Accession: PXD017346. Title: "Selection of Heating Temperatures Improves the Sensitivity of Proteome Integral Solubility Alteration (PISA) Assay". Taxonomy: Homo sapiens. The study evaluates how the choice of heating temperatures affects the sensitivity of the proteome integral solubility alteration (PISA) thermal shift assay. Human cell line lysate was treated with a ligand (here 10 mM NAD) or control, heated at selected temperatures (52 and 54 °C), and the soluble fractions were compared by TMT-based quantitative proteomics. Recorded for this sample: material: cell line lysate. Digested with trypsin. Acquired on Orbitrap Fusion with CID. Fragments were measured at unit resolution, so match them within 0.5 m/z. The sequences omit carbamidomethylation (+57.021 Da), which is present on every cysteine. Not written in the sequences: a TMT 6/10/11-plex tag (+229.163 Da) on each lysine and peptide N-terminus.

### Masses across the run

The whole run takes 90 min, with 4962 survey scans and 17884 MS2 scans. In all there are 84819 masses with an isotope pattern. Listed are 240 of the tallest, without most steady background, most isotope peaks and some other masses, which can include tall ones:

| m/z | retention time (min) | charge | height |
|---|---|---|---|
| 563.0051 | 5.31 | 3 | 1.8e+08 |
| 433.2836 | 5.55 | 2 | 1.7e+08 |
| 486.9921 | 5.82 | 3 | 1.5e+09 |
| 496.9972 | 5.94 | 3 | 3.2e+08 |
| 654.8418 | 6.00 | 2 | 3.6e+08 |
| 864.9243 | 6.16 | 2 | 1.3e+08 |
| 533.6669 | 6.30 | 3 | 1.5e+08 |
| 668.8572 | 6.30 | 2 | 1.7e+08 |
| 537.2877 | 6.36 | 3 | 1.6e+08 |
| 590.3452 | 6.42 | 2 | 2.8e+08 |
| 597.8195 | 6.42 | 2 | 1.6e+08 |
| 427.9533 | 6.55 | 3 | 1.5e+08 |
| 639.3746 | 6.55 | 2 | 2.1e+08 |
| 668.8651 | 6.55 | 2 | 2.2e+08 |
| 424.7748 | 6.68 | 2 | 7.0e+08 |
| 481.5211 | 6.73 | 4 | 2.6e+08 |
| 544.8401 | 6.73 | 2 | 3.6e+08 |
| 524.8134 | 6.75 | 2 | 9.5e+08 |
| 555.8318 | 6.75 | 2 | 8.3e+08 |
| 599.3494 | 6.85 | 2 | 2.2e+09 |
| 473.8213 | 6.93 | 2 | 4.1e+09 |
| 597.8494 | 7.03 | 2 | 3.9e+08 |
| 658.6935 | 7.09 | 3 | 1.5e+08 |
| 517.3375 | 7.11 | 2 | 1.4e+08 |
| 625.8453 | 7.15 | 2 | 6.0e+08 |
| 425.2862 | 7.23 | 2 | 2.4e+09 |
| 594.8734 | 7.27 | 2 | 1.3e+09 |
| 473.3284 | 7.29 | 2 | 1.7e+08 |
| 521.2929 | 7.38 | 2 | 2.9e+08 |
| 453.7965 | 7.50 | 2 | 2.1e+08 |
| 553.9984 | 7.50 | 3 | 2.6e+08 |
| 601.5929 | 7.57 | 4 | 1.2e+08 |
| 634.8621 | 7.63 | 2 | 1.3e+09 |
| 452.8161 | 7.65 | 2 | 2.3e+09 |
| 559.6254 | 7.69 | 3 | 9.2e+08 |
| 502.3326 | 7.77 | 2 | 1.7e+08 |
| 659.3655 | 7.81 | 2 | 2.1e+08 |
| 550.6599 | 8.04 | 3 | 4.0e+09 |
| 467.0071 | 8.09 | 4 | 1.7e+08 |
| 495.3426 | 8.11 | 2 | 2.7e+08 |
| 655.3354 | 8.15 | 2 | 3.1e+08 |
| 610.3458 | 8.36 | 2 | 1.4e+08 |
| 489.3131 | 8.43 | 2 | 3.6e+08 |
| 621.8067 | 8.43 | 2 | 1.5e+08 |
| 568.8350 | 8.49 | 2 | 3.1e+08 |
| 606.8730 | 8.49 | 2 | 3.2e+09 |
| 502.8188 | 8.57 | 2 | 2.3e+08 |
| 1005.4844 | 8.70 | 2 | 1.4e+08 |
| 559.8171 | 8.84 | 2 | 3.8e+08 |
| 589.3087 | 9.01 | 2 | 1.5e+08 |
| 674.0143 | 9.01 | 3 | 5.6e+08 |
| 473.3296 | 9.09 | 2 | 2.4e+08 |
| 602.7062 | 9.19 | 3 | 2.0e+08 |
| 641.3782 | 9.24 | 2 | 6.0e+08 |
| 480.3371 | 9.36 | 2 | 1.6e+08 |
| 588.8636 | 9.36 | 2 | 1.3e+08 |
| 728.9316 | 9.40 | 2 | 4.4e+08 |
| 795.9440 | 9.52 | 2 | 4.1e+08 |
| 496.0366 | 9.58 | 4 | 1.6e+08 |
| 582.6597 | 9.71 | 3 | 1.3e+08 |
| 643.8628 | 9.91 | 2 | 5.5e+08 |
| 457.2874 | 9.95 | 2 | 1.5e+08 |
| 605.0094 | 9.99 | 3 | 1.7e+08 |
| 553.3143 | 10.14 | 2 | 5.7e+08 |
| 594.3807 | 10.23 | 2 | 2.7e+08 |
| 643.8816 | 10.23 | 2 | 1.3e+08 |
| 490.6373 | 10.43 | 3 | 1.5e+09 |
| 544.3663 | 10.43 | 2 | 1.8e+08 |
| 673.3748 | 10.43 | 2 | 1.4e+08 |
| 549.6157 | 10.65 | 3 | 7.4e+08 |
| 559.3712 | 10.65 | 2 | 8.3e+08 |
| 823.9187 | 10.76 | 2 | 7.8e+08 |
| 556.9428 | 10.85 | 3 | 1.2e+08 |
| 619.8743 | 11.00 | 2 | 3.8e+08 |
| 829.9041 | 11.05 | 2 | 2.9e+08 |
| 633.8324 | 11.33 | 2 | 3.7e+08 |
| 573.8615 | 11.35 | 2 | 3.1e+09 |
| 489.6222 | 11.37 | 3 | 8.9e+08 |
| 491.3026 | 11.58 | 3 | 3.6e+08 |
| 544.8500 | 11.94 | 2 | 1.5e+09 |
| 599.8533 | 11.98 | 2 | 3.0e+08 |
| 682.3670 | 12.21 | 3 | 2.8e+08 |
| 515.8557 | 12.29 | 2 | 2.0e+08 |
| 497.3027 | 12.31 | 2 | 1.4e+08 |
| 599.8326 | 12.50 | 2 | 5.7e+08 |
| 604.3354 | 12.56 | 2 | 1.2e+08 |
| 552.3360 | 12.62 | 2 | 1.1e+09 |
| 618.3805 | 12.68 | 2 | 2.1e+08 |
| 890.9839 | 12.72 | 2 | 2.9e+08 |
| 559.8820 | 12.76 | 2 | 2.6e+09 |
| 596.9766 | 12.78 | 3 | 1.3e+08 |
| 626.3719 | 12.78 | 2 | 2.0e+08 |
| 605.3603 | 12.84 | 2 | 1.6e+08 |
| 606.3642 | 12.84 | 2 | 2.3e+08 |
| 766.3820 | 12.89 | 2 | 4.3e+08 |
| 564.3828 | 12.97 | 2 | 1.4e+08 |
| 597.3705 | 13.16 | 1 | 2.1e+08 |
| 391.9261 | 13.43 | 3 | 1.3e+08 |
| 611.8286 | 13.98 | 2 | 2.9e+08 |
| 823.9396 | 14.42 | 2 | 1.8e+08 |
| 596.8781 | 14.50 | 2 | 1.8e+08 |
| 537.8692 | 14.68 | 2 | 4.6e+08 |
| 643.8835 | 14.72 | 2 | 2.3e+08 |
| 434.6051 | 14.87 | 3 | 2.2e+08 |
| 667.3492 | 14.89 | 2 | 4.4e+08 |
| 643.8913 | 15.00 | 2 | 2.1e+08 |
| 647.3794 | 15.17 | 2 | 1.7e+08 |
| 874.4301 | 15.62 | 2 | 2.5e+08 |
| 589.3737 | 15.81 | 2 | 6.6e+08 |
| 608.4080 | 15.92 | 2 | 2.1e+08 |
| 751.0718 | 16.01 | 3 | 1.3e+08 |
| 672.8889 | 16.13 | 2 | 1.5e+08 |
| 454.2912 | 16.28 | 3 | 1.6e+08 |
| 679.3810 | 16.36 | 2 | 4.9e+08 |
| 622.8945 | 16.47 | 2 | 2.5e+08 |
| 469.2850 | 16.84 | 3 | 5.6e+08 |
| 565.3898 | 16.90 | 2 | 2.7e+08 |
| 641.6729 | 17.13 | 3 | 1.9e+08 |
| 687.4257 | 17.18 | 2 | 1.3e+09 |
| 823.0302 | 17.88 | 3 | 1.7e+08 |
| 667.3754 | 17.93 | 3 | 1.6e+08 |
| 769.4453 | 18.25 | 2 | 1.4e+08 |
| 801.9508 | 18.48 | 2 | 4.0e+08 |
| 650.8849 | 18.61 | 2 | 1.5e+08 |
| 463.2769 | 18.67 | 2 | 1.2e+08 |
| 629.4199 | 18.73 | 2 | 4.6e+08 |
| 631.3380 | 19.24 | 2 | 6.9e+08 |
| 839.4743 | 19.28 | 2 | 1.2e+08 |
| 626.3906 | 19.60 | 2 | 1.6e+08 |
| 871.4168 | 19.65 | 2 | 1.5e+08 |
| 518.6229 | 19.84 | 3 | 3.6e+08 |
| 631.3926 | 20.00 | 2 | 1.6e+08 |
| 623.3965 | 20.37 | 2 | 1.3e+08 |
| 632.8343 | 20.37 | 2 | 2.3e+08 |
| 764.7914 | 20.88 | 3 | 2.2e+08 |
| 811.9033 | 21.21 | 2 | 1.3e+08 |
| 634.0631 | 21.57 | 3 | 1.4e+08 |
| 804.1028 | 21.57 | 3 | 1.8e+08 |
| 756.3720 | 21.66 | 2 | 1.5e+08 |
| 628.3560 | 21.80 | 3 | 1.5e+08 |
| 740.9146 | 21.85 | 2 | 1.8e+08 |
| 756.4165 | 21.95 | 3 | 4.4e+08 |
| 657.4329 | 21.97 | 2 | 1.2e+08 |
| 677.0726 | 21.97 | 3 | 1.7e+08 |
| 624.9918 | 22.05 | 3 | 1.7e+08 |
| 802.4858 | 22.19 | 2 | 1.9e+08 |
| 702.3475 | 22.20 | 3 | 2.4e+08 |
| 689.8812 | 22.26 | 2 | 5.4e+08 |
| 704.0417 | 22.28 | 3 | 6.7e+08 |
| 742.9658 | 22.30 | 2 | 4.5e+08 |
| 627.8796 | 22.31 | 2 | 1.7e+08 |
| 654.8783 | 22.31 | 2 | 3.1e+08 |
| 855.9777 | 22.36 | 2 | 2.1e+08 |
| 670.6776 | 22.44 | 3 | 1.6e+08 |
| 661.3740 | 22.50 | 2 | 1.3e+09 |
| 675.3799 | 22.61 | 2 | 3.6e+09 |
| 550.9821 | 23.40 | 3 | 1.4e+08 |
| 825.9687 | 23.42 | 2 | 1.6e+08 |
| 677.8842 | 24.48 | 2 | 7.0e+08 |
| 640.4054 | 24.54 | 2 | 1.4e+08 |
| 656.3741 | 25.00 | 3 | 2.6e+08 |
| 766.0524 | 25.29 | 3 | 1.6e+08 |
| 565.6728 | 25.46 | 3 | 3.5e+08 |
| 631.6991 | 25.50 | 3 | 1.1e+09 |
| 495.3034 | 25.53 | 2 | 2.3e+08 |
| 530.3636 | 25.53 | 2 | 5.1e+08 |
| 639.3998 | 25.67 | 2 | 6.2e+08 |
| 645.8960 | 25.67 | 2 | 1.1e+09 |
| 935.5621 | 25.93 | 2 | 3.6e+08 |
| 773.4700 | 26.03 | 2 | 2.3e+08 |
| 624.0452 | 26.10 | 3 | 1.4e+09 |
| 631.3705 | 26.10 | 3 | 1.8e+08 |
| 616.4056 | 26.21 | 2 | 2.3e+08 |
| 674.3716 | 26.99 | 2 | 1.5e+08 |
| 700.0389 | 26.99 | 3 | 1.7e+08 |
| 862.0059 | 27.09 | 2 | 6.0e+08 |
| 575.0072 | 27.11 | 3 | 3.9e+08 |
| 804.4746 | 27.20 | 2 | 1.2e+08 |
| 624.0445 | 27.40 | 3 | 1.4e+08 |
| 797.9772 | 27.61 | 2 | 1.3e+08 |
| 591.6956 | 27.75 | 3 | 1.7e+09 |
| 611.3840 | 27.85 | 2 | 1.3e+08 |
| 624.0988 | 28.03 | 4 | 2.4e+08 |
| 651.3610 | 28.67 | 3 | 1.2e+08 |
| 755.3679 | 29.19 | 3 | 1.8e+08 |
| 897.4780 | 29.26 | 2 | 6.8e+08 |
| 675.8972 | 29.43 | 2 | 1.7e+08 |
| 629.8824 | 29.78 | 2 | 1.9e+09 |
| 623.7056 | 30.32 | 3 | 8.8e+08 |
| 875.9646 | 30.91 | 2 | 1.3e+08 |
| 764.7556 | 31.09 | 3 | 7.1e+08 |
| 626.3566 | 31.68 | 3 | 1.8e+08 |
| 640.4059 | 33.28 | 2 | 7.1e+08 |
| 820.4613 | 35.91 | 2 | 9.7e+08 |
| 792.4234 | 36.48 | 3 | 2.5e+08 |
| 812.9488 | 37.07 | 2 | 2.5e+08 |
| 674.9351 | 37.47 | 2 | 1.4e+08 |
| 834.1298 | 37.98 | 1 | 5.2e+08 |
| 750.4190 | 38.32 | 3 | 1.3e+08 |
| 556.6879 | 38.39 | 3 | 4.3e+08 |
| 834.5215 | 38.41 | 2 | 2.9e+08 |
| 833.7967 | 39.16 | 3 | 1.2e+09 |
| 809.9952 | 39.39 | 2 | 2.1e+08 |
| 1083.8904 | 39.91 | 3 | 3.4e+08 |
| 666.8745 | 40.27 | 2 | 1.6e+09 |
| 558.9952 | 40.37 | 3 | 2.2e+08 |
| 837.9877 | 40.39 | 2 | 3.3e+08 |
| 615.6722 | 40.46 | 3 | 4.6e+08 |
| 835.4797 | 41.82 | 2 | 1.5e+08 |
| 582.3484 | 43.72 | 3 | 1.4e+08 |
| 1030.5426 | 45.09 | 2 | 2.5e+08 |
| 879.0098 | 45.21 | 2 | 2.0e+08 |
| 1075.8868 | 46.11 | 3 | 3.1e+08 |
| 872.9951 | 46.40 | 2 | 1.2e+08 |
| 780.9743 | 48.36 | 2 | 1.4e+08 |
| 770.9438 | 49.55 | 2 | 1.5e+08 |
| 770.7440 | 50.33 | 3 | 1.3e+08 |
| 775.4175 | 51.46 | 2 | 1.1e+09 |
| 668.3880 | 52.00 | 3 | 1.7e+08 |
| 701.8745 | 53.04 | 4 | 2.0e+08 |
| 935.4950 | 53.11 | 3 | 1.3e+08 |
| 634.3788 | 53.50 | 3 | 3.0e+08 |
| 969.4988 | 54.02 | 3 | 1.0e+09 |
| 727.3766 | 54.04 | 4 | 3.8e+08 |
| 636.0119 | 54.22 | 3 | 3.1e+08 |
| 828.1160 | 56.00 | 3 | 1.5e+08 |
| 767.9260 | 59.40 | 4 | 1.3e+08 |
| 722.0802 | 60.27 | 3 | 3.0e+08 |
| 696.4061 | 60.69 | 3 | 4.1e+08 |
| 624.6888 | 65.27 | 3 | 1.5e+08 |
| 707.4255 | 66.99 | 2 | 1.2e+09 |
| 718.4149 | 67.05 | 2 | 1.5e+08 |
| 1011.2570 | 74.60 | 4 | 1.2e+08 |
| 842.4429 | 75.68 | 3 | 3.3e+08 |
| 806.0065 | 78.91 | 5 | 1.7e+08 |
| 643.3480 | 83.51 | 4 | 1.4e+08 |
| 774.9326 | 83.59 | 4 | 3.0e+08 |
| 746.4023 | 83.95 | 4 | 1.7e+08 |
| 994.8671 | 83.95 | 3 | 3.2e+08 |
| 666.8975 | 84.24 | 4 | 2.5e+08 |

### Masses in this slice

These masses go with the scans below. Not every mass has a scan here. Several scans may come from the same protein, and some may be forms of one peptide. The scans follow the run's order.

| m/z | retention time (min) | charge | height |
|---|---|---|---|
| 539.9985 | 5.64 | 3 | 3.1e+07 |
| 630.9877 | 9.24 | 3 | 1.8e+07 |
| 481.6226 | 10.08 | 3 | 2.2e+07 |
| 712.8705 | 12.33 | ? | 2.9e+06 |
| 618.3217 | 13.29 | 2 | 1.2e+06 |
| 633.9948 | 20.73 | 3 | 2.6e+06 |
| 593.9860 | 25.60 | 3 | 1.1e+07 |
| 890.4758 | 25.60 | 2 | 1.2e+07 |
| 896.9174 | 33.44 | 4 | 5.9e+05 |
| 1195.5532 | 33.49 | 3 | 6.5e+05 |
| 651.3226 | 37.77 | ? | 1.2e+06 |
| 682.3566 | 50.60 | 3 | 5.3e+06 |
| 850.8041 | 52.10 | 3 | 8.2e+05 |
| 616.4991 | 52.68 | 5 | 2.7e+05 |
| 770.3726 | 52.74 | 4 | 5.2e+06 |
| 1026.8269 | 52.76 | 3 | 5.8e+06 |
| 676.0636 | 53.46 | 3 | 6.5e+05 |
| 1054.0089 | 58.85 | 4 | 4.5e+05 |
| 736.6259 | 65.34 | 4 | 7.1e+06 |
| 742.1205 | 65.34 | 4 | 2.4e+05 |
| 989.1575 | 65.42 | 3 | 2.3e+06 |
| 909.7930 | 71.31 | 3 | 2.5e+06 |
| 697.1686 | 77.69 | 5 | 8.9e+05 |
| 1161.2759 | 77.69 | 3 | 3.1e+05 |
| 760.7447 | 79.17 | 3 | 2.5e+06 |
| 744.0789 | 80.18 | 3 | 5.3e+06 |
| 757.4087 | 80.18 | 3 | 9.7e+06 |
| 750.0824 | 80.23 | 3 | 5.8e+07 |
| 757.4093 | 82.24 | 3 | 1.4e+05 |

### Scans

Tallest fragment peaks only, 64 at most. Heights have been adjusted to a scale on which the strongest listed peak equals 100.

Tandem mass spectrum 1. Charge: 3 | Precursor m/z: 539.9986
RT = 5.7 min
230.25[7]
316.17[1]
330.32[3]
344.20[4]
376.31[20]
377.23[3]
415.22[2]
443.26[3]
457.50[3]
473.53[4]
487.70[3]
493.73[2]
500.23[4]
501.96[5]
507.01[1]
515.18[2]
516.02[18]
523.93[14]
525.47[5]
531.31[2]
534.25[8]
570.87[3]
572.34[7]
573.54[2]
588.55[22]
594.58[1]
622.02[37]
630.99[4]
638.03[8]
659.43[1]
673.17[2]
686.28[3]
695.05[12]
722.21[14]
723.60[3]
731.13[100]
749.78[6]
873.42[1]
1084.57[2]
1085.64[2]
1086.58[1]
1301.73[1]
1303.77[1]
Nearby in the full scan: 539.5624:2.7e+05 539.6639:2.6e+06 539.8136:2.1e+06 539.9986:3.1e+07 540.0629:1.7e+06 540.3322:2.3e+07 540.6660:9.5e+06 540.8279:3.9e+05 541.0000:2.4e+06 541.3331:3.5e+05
Peak annotations:
y1: 376.31
y4++: 473.53
y5++: 523.93
y6++: 588.55
y7++: 638.03
b1: 344.20
b2: 443.26
b3: 572.34
b5++: 516.02
b7++: 622.02
p-H2O+++: 534.25
y1 13C: 377.23
b3 13C: 573.54
Rank 1: NVETKPDK
Certainty: 90%
Next best: none close

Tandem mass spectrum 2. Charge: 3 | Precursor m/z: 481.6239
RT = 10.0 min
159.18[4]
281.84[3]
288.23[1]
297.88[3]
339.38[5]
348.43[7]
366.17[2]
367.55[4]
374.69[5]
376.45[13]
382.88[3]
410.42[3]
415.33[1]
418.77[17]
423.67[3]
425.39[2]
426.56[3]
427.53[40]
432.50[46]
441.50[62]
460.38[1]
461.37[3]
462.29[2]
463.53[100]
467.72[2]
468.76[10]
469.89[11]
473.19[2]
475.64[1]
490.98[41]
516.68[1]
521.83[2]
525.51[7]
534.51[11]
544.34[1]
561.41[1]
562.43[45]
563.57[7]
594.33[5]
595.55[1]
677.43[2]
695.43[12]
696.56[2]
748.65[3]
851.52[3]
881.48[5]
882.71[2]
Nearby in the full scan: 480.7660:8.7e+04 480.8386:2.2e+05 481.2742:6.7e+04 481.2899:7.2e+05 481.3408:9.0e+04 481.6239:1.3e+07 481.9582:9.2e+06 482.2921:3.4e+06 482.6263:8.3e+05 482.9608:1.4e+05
Peak annotations:
y1: 376.45
y2: 463.53
y3: 562.43
y3++: 281.84
y4: 748.65
y5++: 425.39
b3: 594.33
b3++: 297.88
b4: 695.43
b4++: 348.43
b5: 881.48
b5++: 441.50
b6++: 490.98
b7++: 534.51
b4-H2O: 677.43
b5-H2O++: 432.50
b7-H2O++: 525.51
immonium W: 159.18
y3 13C: 563.57
b4 13C: 696.56
Rank 1: HINTWVSK
Certainty: 99%
Next best: none close

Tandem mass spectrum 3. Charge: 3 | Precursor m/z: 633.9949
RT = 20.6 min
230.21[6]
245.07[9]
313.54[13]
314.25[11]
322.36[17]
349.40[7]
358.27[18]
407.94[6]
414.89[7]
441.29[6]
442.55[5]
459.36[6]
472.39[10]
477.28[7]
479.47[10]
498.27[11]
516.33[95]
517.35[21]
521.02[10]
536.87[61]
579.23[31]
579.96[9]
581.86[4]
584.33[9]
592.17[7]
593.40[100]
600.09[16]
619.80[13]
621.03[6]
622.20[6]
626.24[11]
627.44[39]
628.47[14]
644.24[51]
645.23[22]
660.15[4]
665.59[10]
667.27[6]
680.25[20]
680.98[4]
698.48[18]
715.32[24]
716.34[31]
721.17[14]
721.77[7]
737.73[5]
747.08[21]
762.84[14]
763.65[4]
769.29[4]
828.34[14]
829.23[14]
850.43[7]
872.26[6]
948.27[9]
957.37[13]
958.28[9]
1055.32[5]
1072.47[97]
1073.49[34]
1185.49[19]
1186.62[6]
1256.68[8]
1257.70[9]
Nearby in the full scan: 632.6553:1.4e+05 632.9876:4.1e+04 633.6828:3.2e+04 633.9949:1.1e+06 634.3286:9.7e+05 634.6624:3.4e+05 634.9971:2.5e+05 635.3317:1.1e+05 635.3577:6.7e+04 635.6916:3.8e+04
Peak annotations:
y2: 459.36
y2++: 230.21
y3: 516.33
y4: 644.24
y5: 715.32
y7++: 472.39
b5: 957.37
b7: 1185.49
b7++: 593.40
b8: 1256.68
b10++: 721.17
y2-H2O: 441.29
y3-H2O: 498.27
y4-H2O: 626.24
b7-H2O++: 584.33
b8-H2O++: 619.80
y8++ or b6++: 536.87
b11++ or y11-H2O++: 762.84
b4 or y6: 828.34
y8 or b6: 1072.47
y3 13C: 517.35
y4 13C: 645.23
b5 13C: 958.28
b7 13C: 1186.62
Rank 1: QCFYEDIAQGT[Dehydrated]K
Certainty: 90%
Next best: none close

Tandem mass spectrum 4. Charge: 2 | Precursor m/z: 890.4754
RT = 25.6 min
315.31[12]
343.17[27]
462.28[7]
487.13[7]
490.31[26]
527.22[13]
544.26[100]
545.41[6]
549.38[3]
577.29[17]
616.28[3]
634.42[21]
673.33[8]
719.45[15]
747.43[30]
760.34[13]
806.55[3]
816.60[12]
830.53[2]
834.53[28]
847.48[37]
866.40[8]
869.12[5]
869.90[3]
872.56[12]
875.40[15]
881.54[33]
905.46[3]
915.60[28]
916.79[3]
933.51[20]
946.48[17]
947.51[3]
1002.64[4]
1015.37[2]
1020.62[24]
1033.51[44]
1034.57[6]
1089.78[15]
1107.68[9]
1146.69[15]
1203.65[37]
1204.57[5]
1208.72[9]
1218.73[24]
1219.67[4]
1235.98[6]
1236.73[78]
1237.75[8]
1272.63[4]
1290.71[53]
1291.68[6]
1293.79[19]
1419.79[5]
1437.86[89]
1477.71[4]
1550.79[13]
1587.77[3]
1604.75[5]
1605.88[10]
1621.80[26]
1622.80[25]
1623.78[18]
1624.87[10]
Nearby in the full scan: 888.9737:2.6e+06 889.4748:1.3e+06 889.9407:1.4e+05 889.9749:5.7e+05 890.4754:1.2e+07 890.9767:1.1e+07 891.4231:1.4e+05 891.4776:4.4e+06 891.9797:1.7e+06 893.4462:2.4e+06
Peak annotations:
y5: 544.26
y6: 673.33
y7: 760.34
y8: 847.48
y9: 946.48
y10: 1033.51
y11: 1146.69
y12: 1203.65
y13: 1290.71
y14: 1437.86
b1: 343.17
b2: 490.31
b3: 577.29
b4: 634.42
b5: 747.43
b6: 834.53
b7: 933.51
b8: 1020.62
b9: 1107.68
b10: 1236.73
b11: 1293.79
b13: 1477.71
b14: 1605.88
y5-NH3: 527.22
y8-NH3: 830.53
y10-H2O: 1015.37
y13-H2O: 1272.63
y14-H2O: 1419.79
b4-H2O: 616.28
b6-H2O: 816.60
b7-H2O: 915.60
b8-H2O: 1002.64
b10-H2O: 1218.73
b14-H2O: 1587.77
a1: 315.31
a2: 462.28
a3: 549.38
a6: 806.55
a10: 1208.72
a5 or y14++: 719.45
p-H2O++: 881.54
y5 13C: 545.41
b7-H2O 13C: 916.79
y9 13C: 947.51
y10 13C: 1034.57
y12 13C: 1204.57
b10 13C: 1237.75
y13 13C: 1291.68
Rank 1: LFSGLSVSSEGPSQR
Certainty: 99%
Next best: none close

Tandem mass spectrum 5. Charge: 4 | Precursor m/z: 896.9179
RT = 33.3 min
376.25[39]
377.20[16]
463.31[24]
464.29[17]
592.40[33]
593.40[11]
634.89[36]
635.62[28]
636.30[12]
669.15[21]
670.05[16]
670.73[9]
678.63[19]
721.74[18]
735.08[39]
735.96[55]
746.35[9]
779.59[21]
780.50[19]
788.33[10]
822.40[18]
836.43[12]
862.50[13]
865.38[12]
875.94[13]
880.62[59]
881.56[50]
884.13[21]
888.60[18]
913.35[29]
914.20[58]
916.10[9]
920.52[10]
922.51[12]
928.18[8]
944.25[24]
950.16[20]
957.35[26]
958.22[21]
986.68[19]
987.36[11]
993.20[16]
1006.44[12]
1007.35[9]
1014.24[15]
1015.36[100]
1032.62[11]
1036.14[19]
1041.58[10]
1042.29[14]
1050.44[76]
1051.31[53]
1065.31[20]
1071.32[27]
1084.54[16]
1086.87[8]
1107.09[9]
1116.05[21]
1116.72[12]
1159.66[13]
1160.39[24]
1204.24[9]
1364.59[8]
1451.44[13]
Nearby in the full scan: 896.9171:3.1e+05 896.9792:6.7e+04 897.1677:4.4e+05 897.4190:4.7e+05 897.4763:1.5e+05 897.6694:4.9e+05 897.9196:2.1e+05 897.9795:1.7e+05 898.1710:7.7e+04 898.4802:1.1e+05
Peak annotations:
y1: 376.25
y2: 463.31
y3: 592.40
y5: 822.40
y14++: 913.35
b5: 746.35
b7: 920.52
b10++: 634.89
b15++: 880.62
b19++: 1086.87
y7-H2O: 1032.62
b17++ or y15++: 957.35
y7 or y17++: 1050.44
y3 13C: 593.40
Rank 1: SLSQTSSYNASMADSPGEESFEDLTEESK
Certainty: 90%
Next best: none close

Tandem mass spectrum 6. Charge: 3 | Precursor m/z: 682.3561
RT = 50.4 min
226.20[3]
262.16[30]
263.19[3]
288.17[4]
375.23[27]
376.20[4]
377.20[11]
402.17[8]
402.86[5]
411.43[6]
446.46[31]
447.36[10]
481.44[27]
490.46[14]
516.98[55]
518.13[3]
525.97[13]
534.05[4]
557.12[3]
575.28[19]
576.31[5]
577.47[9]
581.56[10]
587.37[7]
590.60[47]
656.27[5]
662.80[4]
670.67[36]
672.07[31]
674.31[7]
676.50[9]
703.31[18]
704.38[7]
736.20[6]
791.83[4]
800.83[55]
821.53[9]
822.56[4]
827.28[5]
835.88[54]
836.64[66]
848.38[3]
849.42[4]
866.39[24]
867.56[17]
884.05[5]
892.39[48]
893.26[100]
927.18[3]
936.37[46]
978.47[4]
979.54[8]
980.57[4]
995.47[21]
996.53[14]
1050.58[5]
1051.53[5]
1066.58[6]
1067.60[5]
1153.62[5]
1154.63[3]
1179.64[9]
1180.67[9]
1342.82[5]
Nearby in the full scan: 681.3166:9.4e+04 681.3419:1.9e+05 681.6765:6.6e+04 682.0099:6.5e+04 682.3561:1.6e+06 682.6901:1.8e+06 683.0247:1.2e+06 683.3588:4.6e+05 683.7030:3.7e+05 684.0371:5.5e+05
Peak annotations:
y2: 262.16
y3: 375.23
y5: 575.28
y5++: 288.17
y6: 703.31
y7: 866.39
y8: 995.47
y9: 1066.58
y10: 1153.62
y10++: 577.47
b1: 377.20
b3: 587.37
b4: 674.31
b5: 821.53
b7: 979.54
b7++: 490.46
b8: 1050.58
b8++: 525.97
b9: 1179.64
b9++: 590.60
b10++: 672.07
b12++: 800.83
b13++: 835.88
b15++: 936.37
y7-H2O: 848.38
y7-NH3: 849.42
b4-H2O: 656.27
b8-H2O++: 516.98
b9-H2O++: 581.56
b10-H2O++: 662.80
b14++ or b6: 892.39
p-H2O+++: 676.50
y3 13C: 376.20
y5 13C: 576.31
y6 13C: 704.38
b5 13C: 822.56
y7 13C: 867.56
b7 13C: 980.57
y8 13C: 996.53
y9 13C: 1067.60
y10 13C: 1154.63
Rank 1: FPLSFASAEYQEALSR
Certainty: 99%
Next best: none close

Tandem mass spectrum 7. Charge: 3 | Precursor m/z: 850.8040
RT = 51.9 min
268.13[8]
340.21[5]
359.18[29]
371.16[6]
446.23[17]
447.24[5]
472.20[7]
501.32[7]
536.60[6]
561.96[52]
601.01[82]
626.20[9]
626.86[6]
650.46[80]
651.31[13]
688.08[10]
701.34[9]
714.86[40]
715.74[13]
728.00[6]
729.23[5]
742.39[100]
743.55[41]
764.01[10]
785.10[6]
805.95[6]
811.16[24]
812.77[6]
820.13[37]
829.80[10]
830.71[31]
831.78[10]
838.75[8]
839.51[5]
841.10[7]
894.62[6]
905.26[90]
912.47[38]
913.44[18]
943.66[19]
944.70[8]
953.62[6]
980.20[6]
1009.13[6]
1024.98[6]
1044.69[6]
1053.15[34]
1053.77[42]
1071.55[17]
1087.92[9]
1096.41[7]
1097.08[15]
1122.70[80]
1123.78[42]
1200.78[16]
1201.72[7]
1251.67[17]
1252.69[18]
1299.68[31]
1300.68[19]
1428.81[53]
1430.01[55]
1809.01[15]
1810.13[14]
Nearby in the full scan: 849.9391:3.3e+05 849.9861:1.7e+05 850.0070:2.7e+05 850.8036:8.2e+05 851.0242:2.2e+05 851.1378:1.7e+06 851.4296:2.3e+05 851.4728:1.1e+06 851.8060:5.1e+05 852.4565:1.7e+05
Peak annotations:
y3: 359.18
y4: 446.23
y7: 742.39
y9: 912.47
y11: 1122.70
y11++: 561.96
y12: 1251.67
y12++: 626.20
b3: 501.32
b5: 701.34
b7: 943.66
b8: 1071.55
b9: 1200.78
b9++: 601.01
b10: 1299.68
b10++: 650.46
b11: 1428.81
b11++: 714.86
b13++: 820.13
b15: 1809.01
b15++: 905.26
b16++: 953.62
b18++: 1053.15
b19++: 1097.08
y9-H2O: 894.62
b13-H2O++: 811.16
y4 13C: 447.24
y7 13C: 743.55
y9 13C: 913.44
b7 13C: 944.70
y11 13C: 1123.78
b9 13C: 1201.72
b10 13C: 1300.68
b11 13C: 1430.01
b15 13C: 1810.13
Rank 1: SALSLELQEVEPLGLPQASPSR
Certainty: 99%
Next best: none close

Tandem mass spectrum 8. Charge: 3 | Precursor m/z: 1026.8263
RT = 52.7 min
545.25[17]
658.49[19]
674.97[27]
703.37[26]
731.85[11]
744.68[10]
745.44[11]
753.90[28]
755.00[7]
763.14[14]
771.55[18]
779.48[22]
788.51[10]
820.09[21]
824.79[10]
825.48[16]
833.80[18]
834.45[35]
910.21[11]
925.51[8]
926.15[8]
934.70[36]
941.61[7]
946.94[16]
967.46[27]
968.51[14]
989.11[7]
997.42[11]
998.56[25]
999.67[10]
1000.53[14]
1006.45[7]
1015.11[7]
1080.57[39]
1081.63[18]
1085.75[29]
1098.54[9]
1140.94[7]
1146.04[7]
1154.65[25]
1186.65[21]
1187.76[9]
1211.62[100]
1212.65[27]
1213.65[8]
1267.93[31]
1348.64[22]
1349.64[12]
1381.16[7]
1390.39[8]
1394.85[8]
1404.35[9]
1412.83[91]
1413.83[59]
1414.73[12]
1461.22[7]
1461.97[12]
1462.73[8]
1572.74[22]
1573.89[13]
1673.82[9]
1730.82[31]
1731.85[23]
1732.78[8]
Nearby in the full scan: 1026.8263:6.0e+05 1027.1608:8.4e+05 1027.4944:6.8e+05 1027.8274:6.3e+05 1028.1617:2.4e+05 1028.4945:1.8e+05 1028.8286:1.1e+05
Peak annotations:
y4: 545.25
y5: 658.49
y6: 771.55
y8: 941.61
y9: 998.56
y10: 1085.75
y11: 1186.65
y13: 1412.83
y14: 1572.74
y15: 1673.82
y16: 1730.82
y17++: 934.70
b7: 967.46
b8: 1080.57
b9: 1211.62
b10: 1348.64
b10++: 674.97
b11++: 703.37
b12++: 753.90
b13++: 833.80
b15++: 946.94
b16++: 997.42
b20++: 1154.65
b22++: 1267.93
b24++: 1404.35
y13-H2O: 1394.85
y17-H2O++: 925.51
b5-H2O: 745.44
b7 13C: 968.51
y9 13C: 999.67
b8 13C: 1081.63
y11 13C: 1187.76
b9 13C: 1212.65
b10 13C: 1349.64
y13 13C: 1413.83
y14 13C: 1573.89
y16 13C: 1731.85
Rank 1: ACGNMFGLMHGTCPETSGGLLICLPR
Certainty: 99%
Next best: none close

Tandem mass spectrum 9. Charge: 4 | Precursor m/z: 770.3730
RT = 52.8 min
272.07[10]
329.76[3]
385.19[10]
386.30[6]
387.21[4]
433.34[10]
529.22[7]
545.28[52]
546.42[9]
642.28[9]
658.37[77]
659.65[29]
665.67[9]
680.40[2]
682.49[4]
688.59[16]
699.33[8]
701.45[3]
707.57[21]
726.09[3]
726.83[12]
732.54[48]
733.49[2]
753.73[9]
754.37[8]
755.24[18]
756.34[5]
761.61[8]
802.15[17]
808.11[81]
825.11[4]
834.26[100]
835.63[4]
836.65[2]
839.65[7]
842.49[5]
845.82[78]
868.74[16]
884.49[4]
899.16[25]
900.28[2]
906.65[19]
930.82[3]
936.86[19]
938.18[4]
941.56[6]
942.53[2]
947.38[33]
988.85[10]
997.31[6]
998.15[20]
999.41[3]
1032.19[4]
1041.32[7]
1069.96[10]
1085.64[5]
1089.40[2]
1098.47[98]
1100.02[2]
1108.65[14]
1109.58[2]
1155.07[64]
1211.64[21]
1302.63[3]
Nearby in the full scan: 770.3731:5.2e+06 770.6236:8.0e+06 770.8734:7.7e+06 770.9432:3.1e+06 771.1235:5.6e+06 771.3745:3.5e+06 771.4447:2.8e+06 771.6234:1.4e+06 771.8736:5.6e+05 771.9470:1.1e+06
The same neutral mass as scan 8, at another charge and at about the same time. Shared peaks include that scan's b9, b12++, b13++, b15++, y4, y5, y8 and y10.
Peak annotations:
y2: 272.07
y3: 385.19
y4: 545.28
y5: 658.37
y5++: 329.76
y7: 884.49
y8: 941.56
y10: 1085.64
b9: 1211.64
b12++: 753.73
b13++: 834.26
b15++: 947.38
a2: 433.34
b16-H2O++ or b16-NH3++: 988.85
y4 13C: 546.42
y8 13C: 942.53
Rank 1: ACGNMFGLMHGTCPETSGGLLICLPR
Certainty: 99%
Next best: none close

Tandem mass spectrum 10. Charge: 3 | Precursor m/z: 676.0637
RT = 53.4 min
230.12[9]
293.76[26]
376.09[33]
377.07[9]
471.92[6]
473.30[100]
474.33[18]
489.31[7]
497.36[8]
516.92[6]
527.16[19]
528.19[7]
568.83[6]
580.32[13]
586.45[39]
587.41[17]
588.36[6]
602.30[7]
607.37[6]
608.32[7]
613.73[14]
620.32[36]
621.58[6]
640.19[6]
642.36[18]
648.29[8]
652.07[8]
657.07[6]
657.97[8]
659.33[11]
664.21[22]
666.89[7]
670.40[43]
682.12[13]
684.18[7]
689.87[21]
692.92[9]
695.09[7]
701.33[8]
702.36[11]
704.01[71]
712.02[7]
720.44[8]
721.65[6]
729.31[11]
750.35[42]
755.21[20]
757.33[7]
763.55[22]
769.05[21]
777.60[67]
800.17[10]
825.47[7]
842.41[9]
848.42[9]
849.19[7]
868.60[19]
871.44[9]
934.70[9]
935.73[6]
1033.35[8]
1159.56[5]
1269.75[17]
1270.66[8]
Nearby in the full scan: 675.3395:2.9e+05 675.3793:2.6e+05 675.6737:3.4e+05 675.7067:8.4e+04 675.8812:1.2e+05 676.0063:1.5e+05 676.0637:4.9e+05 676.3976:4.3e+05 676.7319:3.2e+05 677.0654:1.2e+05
Peak annotations:
y1: 376.09
y2: 473.30
y3: 620.32
y4: 757.33
y5: 871.44
y6++: 471.92
y10++: 692.92
y11++: 750.35
y13++: 842.41
b4: 642.36
b5: 755.21
b6: 868.60
b10: 1269.75
b11++: 704.01
b12++: 777.60
y3-H2O: 602.30
b3 or y7-H2O++: 527.16
p-H2O+++: 670.40
y1 13C: 377.07
y2 13C: 474.33
b10 13C: 1270.66
Rank 1: IALDLISEANHFPK
Certainty: 99%
Next best: none close

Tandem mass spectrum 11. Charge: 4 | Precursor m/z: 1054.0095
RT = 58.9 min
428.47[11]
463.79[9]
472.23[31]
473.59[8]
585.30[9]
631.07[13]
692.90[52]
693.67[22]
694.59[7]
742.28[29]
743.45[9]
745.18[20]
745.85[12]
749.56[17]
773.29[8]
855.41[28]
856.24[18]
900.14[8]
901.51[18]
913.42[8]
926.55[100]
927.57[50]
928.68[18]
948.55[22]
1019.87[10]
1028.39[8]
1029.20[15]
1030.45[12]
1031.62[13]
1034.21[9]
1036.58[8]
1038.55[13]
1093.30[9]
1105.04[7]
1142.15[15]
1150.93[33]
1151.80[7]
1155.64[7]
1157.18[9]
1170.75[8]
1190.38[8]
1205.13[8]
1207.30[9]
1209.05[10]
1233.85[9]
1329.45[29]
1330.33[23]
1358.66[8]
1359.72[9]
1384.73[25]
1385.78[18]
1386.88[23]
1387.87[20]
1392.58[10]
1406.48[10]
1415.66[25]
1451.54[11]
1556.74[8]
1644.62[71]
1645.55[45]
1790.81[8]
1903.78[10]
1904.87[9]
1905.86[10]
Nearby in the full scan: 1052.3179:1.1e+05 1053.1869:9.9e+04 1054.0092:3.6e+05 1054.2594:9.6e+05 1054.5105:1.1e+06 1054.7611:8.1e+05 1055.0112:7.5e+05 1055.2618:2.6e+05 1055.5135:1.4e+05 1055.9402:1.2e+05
Peak annotations:
y4: 472.23
y5: 585.30
y6: 745.18
y8: 901.51
y9: 1030.45
y12: 1384.73
y12++: 692.90
y13++: 749.56
y16++: 900.14
y17++: 948.55
y18++: 1028.39
y19++: 1093.30
y20++: 1150.93
y21++: 1207.30
y23++: 1329.45
y24++: 1386.88
y25++: 1451.54
y29++: 1644.62
b6: 742.28
b7: 855.41
b8: 926.55
b14: 1556.74
b24++: 1358.66
b25++: 1415.66
b6 13C: 743.45
b7 13C: 856.24
b8 13C: 927.57
y12 13C: 1385.78
Rank 1: EVVGGALAPSDSEDPFLDECPSDVLPEQEGVCLPLSR
Certainty: 99%
Next best: none close

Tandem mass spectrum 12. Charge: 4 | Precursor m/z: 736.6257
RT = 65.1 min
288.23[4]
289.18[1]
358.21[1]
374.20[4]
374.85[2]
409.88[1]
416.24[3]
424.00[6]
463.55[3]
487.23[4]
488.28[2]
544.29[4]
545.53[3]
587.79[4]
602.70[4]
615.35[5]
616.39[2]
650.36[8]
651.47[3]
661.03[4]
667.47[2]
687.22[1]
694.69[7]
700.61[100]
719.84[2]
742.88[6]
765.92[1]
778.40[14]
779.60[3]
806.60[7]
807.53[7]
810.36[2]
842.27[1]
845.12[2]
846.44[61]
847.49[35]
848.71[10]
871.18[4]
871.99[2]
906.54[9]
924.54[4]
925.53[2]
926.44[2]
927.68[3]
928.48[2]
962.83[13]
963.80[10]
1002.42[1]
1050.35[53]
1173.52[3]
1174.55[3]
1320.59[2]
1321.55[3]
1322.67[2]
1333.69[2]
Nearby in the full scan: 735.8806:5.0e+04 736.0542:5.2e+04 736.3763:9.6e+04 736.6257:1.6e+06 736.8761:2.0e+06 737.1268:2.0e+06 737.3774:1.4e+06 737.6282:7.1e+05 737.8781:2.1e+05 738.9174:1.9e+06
Peak annotations:
y2: 288.23
y3: 416.24
y4: 544.29
y5: 615.35
y6: 778.40
y13++: 806.60
y14++: 871.18
y15++: 927.68
b4: 650.36
b6: 846.44
y11-H2O++: 700.61
y5 13C: 616.39
b4 13C: 651.47
y6 13C: 779.60
b6 13C: 847.49
Rank 1: YAGEPVPFIEPPESFEFYAQQLR
Certainty: 99%
Next best: none close

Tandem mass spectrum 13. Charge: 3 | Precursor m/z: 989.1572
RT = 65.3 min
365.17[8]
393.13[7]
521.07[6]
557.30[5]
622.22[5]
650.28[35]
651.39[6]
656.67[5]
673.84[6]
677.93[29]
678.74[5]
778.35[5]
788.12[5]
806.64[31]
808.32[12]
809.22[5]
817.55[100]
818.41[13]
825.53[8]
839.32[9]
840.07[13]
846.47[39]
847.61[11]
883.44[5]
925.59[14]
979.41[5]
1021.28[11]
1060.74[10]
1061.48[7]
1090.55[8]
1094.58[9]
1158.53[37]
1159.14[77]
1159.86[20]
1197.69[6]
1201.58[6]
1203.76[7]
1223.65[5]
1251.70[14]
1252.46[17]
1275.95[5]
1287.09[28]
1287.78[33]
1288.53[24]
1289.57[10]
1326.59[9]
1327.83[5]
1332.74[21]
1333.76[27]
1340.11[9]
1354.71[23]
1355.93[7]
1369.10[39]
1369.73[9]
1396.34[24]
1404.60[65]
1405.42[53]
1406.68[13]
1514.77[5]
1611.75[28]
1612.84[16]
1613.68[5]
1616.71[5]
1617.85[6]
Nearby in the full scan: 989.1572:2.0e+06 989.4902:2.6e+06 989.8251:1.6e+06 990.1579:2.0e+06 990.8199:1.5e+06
Against scan 12, this peptide measures about 21.98 Da heavier. Shared peaks include that scan's b4, b6, y6 and y13++.
Peak annotations:
y6: 778.35
y9: 1201.58
y10: 1288.53
y12: 1514.77
y13: 1611.75
y13++: 806.64
y17++: 1060.74
y19++: 1158.53
y21++: 1251.70
y22++: 1287.09
b1: 393.13
b4: 650.28
b6: 846.47
b8: 1090.55
b9: 1203.76
b10: 1354.71
b10++: 677.93
b13++: 839.32
b16++: 1021.28
b17++: 1094.58
b21++: 1340.11
b22++: 1396.34
a1: 365.17
a10: 1326.59
y7 or b7-H2O: 925.59
b4 13C: 651.39
b6 13C: 847.61
y10 13C: 1289.57
y13 13C: 1612.84
Rank 1: YAGEPVPFIEPPESFEFYAQQLR plus a sodium ion in place of a proton (+21.982 Da), site not determined
Certainty: 90%
Next best: none close

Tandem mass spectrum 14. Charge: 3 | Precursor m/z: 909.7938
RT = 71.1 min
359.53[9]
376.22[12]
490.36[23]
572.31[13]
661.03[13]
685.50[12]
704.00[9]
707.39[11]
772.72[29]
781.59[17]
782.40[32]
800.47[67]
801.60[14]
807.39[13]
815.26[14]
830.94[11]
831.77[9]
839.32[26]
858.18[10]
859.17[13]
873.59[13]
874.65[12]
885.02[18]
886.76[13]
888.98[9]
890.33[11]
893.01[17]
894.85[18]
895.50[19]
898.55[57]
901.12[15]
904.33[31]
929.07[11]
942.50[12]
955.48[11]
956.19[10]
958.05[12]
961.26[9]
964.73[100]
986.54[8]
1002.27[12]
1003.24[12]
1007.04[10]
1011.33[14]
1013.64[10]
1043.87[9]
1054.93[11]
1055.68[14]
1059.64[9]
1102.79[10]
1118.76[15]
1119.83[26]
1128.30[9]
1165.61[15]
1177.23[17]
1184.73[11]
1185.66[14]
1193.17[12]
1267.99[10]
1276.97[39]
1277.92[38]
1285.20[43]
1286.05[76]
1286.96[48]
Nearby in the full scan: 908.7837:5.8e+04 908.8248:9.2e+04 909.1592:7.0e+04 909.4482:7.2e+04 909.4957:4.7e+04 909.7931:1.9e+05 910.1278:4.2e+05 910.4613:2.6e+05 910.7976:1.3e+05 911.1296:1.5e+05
Peak annotations:
y1: 376.22
y2: 490.36
y5: 807.39
y8: 1165.61
y11++: 772.72
y14++: 929.07
y15++: 964.73
b3: 572.31
b4: 685.50
b5: 800.47
b7: 942.50
b8: 1055.68
b9: 1184.73
b13++: 839.32
b15++: 961.26
b18++: 1119.83
b5 13C: 801.60
Rank 1: NNNIDAAIENIENMLTSENK with a sodium ion in place of a proton (+21.982 Da); the site is not settled
Certainty: 90%
Next best: none close

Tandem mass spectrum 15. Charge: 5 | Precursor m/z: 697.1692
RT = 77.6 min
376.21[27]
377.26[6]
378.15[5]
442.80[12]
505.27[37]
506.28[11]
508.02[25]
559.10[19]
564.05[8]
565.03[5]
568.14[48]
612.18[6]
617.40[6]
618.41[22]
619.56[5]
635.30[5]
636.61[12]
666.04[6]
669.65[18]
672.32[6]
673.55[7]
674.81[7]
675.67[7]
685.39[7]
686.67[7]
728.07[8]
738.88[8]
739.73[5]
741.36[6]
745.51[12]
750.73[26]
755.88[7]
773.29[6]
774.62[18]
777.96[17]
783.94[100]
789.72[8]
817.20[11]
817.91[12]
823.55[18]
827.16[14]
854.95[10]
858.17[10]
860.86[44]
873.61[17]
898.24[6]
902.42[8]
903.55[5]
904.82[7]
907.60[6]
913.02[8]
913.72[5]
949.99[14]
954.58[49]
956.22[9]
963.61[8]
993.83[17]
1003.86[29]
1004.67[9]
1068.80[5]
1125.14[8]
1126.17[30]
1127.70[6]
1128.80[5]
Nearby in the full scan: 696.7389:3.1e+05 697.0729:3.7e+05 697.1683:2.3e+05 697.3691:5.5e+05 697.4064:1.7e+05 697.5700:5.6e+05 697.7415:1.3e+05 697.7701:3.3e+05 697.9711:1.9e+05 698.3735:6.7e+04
Peak annotations:
y1: 376.21
y2: 505.27
y3: 618.41
y8++: 568.14
y9++: 617.40
y11++: 738.88
y16++: 1068.80
y17++: 1126.17
y20+++: 860.86
b4: 672.32
b6: 902.42
b17++: 1125.14
y1 13C: 377.26
y2 13C: 506.28
y3 13C: 619.56
b6 13C: 903.55
Rank 1: PVFVTEITDDLHFYVQDVETGTQLEK
Certainty: 99%
Next best: none close

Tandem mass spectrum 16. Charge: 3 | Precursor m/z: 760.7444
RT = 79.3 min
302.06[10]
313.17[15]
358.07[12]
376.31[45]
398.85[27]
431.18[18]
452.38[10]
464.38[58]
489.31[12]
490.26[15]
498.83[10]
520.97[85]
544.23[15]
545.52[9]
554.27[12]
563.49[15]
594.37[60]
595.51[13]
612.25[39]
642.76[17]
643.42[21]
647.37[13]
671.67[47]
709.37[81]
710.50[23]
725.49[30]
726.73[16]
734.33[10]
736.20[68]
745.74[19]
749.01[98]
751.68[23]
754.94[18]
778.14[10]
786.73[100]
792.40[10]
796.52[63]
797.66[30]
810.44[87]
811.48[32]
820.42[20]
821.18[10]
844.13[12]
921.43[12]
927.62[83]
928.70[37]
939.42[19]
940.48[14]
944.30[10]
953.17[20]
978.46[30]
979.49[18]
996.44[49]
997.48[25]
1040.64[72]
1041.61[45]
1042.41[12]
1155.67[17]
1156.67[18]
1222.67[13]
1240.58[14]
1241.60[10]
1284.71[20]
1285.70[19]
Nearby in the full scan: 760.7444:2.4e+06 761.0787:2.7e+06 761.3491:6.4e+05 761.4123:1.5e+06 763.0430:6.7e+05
Peak annotations:
y1: 376.31
y2: 594.37
y3: 709.37
y4: 810.44
y5: 939.42
y6: 996.44
y6++: 498.83
y7++: 563.49
y8: 1240.58
b5: 725.49
b6: 796.52
b7: 927.62
b8: 1040.64
b8++: 520.97
b9: 1155.67
b10: 1284.71
b10++: 642.76
b11++: 671.67
b12++: 736.20
b13++: 786.73
b14++: 844.13
b15++: 953.17
y4-H2O: 792.40
y5-H2O: 921.43
y6-H2O: 978.46
p-H2O+++: 754.94
y2 13C: 595.51
y3 13C: 710.50
b6 13C: 797.66
y4 13C: 811.48
b7 13C: 928.70
y5 13C: 940.48
y6 13C: 997.48
b8 13C: 1041.61
y8 13C: 1241.60
b10 13C: 1285.70
Rank 1: VLGILAMIDEGETDW[Dioxidation]K
Certainty: 90%
Next best: none close

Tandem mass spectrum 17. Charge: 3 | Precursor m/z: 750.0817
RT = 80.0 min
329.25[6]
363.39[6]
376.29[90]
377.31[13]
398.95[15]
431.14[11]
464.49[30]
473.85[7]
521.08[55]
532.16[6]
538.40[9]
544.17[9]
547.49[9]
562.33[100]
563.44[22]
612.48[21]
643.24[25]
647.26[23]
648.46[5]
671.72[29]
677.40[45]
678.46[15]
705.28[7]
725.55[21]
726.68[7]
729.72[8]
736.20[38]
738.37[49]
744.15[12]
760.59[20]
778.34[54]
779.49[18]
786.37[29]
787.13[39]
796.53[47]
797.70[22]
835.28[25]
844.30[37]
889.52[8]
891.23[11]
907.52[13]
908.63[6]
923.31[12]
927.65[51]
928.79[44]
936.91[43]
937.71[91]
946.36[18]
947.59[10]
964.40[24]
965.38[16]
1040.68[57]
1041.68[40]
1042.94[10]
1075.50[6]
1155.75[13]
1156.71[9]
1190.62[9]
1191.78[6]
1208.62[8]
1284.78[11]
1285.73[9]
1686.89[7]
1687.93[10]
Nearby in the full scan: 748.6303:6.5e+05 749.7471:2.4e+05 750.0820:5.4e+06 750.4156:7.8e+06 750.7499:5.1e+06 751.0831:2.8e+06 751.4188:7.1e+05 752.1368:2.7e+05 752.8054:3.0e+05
Against scan 16, this peptide measures about 31.99 Da lighter. The peaks in common include that scan's b9, b10, b10++, b11++, b12++, b13++, b14++ and y1. Moved by the same mass, divided by the ion's charge: scan 16's b15++ to 936.91, y2 to 562.33, y3 to 677.40, y4 to 778.34, y5 to 907.52.
Peak annotations:
y1: 376.29
y2: 562.33
y3: 677.40
y4: 778.34
y5: 907.52
y6: 964.40
y7++: 547.49
y8: 1208.62
b1: 329.25
b4: 612.48
b5: 725.55
b5++: 363.39
b6: 796.53
b6++: 398.95
b7: 927.65
b7++: 464.49
b8: 1040.68
b8++: 521.08
b9: 1155.75
b10: 1284.78
b10++: 643.24
b11++: 671.72
b12++: 736.20
b13++: 786.37
b14: 1686.89
b14++: 844.30
b15++: 936.91
y5-H2O: 889.52
y7-H2O: 1075.50
p-H2O+++: 744.15
y1 13C: 377.31
y2 13C: 563.44
y3 13C: 678.46
b5 13C: 726.68
y4 13C: 779.49
b6 13C: 797.70
y5 13C: 908.63
y6 13C: 965.38
b8 13C: 1041.68
b9 13C: 1156.71
b10 13C: 1285.73
Rank 1: VLGILAMIDEGETDWK
Certainty: 99%
Next best: none close

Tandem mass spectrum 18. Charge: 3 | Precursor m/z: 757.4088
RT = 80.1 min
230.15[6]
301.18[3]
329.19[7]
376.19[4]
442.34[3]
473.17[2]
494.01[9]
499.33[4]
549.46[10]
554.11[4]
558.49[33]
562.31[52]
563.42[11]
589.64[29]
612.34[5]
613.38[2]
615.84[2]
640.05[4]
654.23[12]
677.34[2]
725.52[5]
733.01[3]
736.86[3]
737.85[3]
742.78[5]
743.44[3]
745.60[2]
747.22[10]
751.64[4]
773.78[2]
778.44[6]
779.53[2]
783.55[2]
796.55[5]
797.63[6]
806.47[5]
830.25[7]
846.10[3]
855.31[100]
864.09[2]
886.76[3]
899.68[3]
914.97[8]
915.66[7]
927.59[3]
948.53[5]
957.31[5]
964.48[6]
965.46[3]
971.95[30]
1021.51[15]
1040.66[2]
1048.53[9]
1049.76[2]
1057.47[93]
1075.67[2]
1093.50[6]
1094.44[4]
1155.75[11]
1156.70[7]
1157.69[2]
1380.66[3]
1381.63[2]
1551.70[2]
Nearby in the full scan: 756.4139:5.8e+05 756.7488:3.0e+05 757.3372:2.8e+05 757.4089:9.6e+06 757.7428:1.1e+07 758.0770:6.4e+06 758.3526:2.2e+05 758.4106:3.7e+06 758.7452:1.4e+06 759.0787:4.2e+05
Compared with scan 17, this peptide measures about 21.98 Da heavier. Shared peaks include scan 17's b7, b8, b9, y1, y2, y3, y4 and y6. Moved by the same mass, divided by the ion's charge: that scan's b10++ to 654.23, b12++ to 747.22, b13++ to 797.63, b14++ to 855.31, y7++ to 558.49.
Peak annotations:
y1: 376.19
y2: 562.31
y3: 677.34
y4: 778.44
y6: 964.48
y7++: 558.49
y8++: 615.84
y14++: 914.97
y15++: 971.95
b1: 329.19
b2: 442.34
b3: 499.33
b4: 612.34
b5: 725.52
b6: 796.55
b7: 927.59
b8: 1040.66
b9: 1155.75
b10++: 654.23
b12++: 747.22
b13++: 797.63
b14++: 855.31
y7-H2O++: 549.46
b14-H2O++: 846.10
a1: 301.18
y2 13C: 563.42
b4 13C: 613.38
y4 13C: 779.53
y6 13C: 965.46
b9 13C: 1156.70
Rank 1: VLGILAMIDEGETDWK, carrying a sodium ion in place of a proton (+21.982 Da) at an undetermined site
Certainty: 90%
Next best: none close

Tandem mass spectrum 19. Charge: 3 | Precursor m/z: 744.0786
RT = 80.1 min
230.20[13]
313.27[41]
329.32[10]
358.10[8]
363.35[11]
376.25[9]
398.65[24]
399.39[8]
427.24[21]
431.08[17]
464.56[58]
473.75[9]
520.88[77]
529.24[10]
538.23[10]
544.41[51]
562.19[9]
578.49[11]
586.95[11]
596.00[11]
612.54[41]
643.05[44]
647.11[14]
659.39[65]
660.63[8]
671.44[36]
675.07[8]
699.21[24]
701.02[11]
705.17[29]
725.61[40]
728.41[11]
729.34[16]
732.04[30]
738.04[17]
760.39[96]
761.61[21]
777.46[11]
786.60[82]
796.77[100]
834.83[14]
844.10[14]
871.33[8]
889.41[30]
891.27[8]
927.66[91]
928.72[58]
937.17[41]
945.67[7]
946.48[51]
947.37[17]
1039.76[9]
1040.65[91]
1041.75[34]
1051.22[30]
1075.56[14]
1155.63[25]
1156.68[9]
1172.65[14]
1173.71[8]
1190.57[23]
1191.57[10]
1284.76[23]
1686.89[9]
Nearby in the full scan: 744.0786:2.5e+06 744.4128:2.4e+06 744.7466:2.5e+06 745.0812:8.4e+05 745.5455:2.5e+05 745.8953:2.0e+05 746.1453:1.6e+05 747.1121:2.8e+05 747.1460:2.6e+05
Compared with scan 17, the neutral mass is about 18.01 Da lighter. The peaks in common include that scan's b8++, b9, b10, b10++, b11++, b13++, y1 and y2. Shifted by that mass, divided by the ion's charge: scan 17's b14++ to 834.83, y3 to 659.39, y4 to 760.39, y5 to 889.41, y6 to 946.48.
Peak annotations:
y1: 376.25
y2: 562.19
y3: 659.39
y4: 760.39
y5: 889.41
y6: 946.48
y6++: 473.75
y7: 1075.56
y7++: 538.23
y8: 1190.57
y8++: 596.00
b1: 329.32
b4: 612.54
b5: 725.61
b5++: 363.35
b6: 796.77
b7: 927.66
b8: 1040.65
b8++: 520.88
b9: 1155.63
b9++: 578.49
b10: 1284.76
b10++: 643.05
b11++: 671.44
b13++: 786.60
b14++: 834.83
y2-H2O: 544.41
y5-H2O: 871.33
y8-H2O++: 586.95
b13-H2O++: 777.46
p-H2O+++: 738.04
b7 13C: 928.72
y6 13C: 947.37
b8 13C: 1041.75
b9 13C: 1156.68
y8 13C: 1191.57
Rank 1: VLGILAMIDEGETD[Dehydrated]WK
Certainty: 55%
Next best: VLGILAMIDEGET[Dehydrated]DWK 10%
These differ only in where the modification sits.

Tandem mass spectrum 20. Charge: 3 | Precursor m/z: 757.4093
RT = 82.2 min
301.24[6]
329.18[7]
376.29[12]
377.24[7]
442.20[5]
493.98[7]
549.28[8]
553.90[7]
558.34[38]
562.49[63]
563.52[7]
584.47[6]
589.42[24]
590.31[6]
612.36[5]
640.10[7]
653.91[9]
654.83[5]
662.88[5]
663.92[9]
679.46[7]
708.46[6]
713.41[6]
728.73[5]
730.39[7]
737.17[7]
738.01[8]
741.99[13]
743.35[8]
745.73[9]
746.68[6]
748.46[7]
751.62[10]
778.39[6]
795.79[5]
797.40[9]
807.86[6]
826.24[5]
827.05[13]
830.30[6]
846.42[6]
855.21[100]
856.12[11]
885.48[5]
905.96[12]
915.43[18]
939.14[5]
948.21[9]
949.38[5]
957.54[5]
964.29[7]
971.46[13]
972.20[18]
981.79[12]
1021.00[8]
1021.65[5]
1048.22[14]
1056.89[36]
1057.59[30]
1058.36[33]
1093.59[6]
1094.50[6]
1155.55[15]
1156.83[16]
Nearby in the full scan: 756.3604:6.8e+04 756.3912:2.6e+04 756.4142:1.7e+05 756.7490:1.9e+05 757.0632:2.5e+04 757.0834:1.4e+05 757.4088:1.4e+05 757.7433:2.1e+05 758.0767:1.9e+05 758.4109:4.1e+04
The same precursor as scan 18, but 2 min later. The peaks in common include that scan's b13++, b14++, y1, y2, y4, y7++, y14++ and y15++.
Peak annotations:
y1: 376.29
y2: 562.49
y4: 778.39
y7++: 558.34
y14++: 915.43
y15++: 971.46
b1: 329.18
b2: 442.20
b4: 612.36
b9: 1155.55
b10++: 653.91
b13++: 797.40
b14++: 855.21
b15++: 948.21
y14-H2O++: 905.96
a1: 301.24
y10++ or b12-H2O++: 738.01
p-H2O+++: 751.62
y2 13C: 563.52
Rank 1: VLGILAMIDEGETDWK plus a sodium ion in place of a proton (+21.982 Da), site not determined
Certainty: 90%
Next best: none close

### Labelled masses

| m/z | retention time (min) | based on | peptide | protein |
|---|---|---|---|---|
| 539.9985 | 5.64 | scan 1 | NVETKPDK | DLGAP5 |
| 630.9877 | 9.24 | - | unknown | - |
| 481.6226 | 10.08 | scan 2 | HINTWVSK | SERPINB9 |
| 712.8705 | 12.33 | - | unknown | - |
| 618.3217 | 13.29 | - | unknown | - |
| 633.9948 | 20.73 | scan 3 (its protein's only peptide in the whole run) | QCFYEDIAQGT[Dehydrated]K | TMED7 (or a close relative) (rests on one peptide) |
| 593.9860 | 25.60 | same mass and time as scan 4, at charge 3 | LFSGLSVSSEGPSQR | DLGAP5 |
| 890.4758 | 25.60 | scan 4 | LFSGLSVSSEGPSQR | DLGAP5 |
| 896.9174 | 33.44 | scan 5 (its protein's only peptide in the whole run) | SLSQTSSYNASMADSPGEESFEDLTEESK | NSMAF (rests on one peptide) |
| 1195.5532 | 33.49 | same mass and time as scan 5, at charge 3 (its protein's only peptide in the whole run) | SLSQTSSYNASMADSPGEESFEDLTEESK | NSMAF (rests on one peptide) |
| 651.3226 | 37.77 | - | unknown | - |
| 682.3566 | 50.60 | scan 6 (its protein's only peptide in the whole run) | FPLSFASAEYQEALSR | GALNS (rests on one peptide) |
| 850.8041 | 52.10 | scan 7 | SALSLELQEVEPLGLPQASPSR | EDC4 |
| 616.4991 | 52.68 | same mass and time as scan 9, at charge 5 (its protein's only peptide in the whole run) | ACGNMFGLMHGTCPETSGGLLICLPR | SEPHS1 (rests on one peptide) |
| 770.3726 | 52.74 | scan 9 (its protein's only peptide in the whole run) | ACGNMFGLMHGTCPETSGGLLICLPR | SEPHS1 (rests on one peptide) |
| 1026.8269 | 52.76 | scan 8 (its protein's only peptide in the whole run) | ACGNMFGLMHGTCPETSGGLLICLPR | SEPHS1 (rests on one peptide) |
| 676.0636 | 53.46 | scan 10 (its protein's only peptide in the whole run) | IALDLISEANHFPK | PRMT9 (rests on one peptide) |
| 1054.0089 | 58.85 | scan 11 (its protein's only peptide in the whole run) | EVVGGALAPSDSEDPFLDECPSDVLPEQEGVCLPLSR | FAAP100 (rests on one peptide) |
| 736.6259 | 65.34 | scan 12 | YAGEPVPFIEPPESFEFYAQQLR | LRPPRC |
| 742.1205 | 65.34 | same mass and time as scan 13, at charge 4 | YAGEPVPFIEPPESFEFYAQQLR with a sodium ion in place of a proton (+21.982 Da); the site is not settled | LRPPRC |
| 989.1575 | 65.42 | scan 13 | YAGEPVPFIEPPESFEFYAQQLR and a sodium ion in place of a proton (+21.982 Da), position not fixed by the fragments | LRPPRC |
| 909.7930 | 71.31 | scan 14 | NNNIDAAIENIENMLTSENK + a sodium ion in place of a proton (+21.982 Da) (site open) | LRPPRC |
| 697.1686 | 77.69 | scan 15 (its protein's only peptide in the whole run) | PVFVTEITDDLHFYVQDVETGTQLEK | SND1 (rests on one peptide) |
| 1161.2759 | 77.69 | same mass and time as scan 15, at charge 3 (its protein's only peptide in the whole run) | PVFVTEITDDLHFYVQDVETGTQLEK | SND1 (rests on one peptide) |
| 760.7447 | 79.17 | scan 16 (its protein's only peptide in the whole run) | VLGILAMIDEGETDW[Dioxidation]K | PPA1 (rests on one peptide) |
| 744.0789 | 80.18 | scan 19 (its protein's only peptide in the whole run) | VLGILAMIDEGETD[Dehydrated]WK (uncertain) | PPA1, if the peptide is right (rests on one peptide) |
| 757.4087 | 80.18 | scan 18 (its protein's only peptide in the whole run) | VLGILAMIDEGETDWK and a sodium ion in place of a proton (+21.982 Da), position not fixed by the fragments | PPA1 (rests on one peptide) |
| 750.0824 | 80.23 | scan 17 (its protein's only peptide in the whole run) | VLGILAMIDEGETDWK | PPA1 (rests on one peptide) |
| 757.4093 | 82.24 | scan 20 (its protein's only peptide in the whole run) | VLGILAMIDEGETDWK + a sodium ion in place of a proton (+21.982 Da) (site open) | PPA1 (rests on one peptide) |

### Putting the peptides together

- Scans 1 and 4: 2 peptides of Disks large-associated protein 5 (DLGAP5, Q15398). These scans cover residues 251-258 and 622-636 of its 846 residues.
- Scans 12, 13 and 14: 2 peptides of Leucine-rich PPR motif-containing protein, mitochondrial (LRPPRC, P42704). These scans cover residues 1190-1209 and 1365-1387 of its 1394 residues.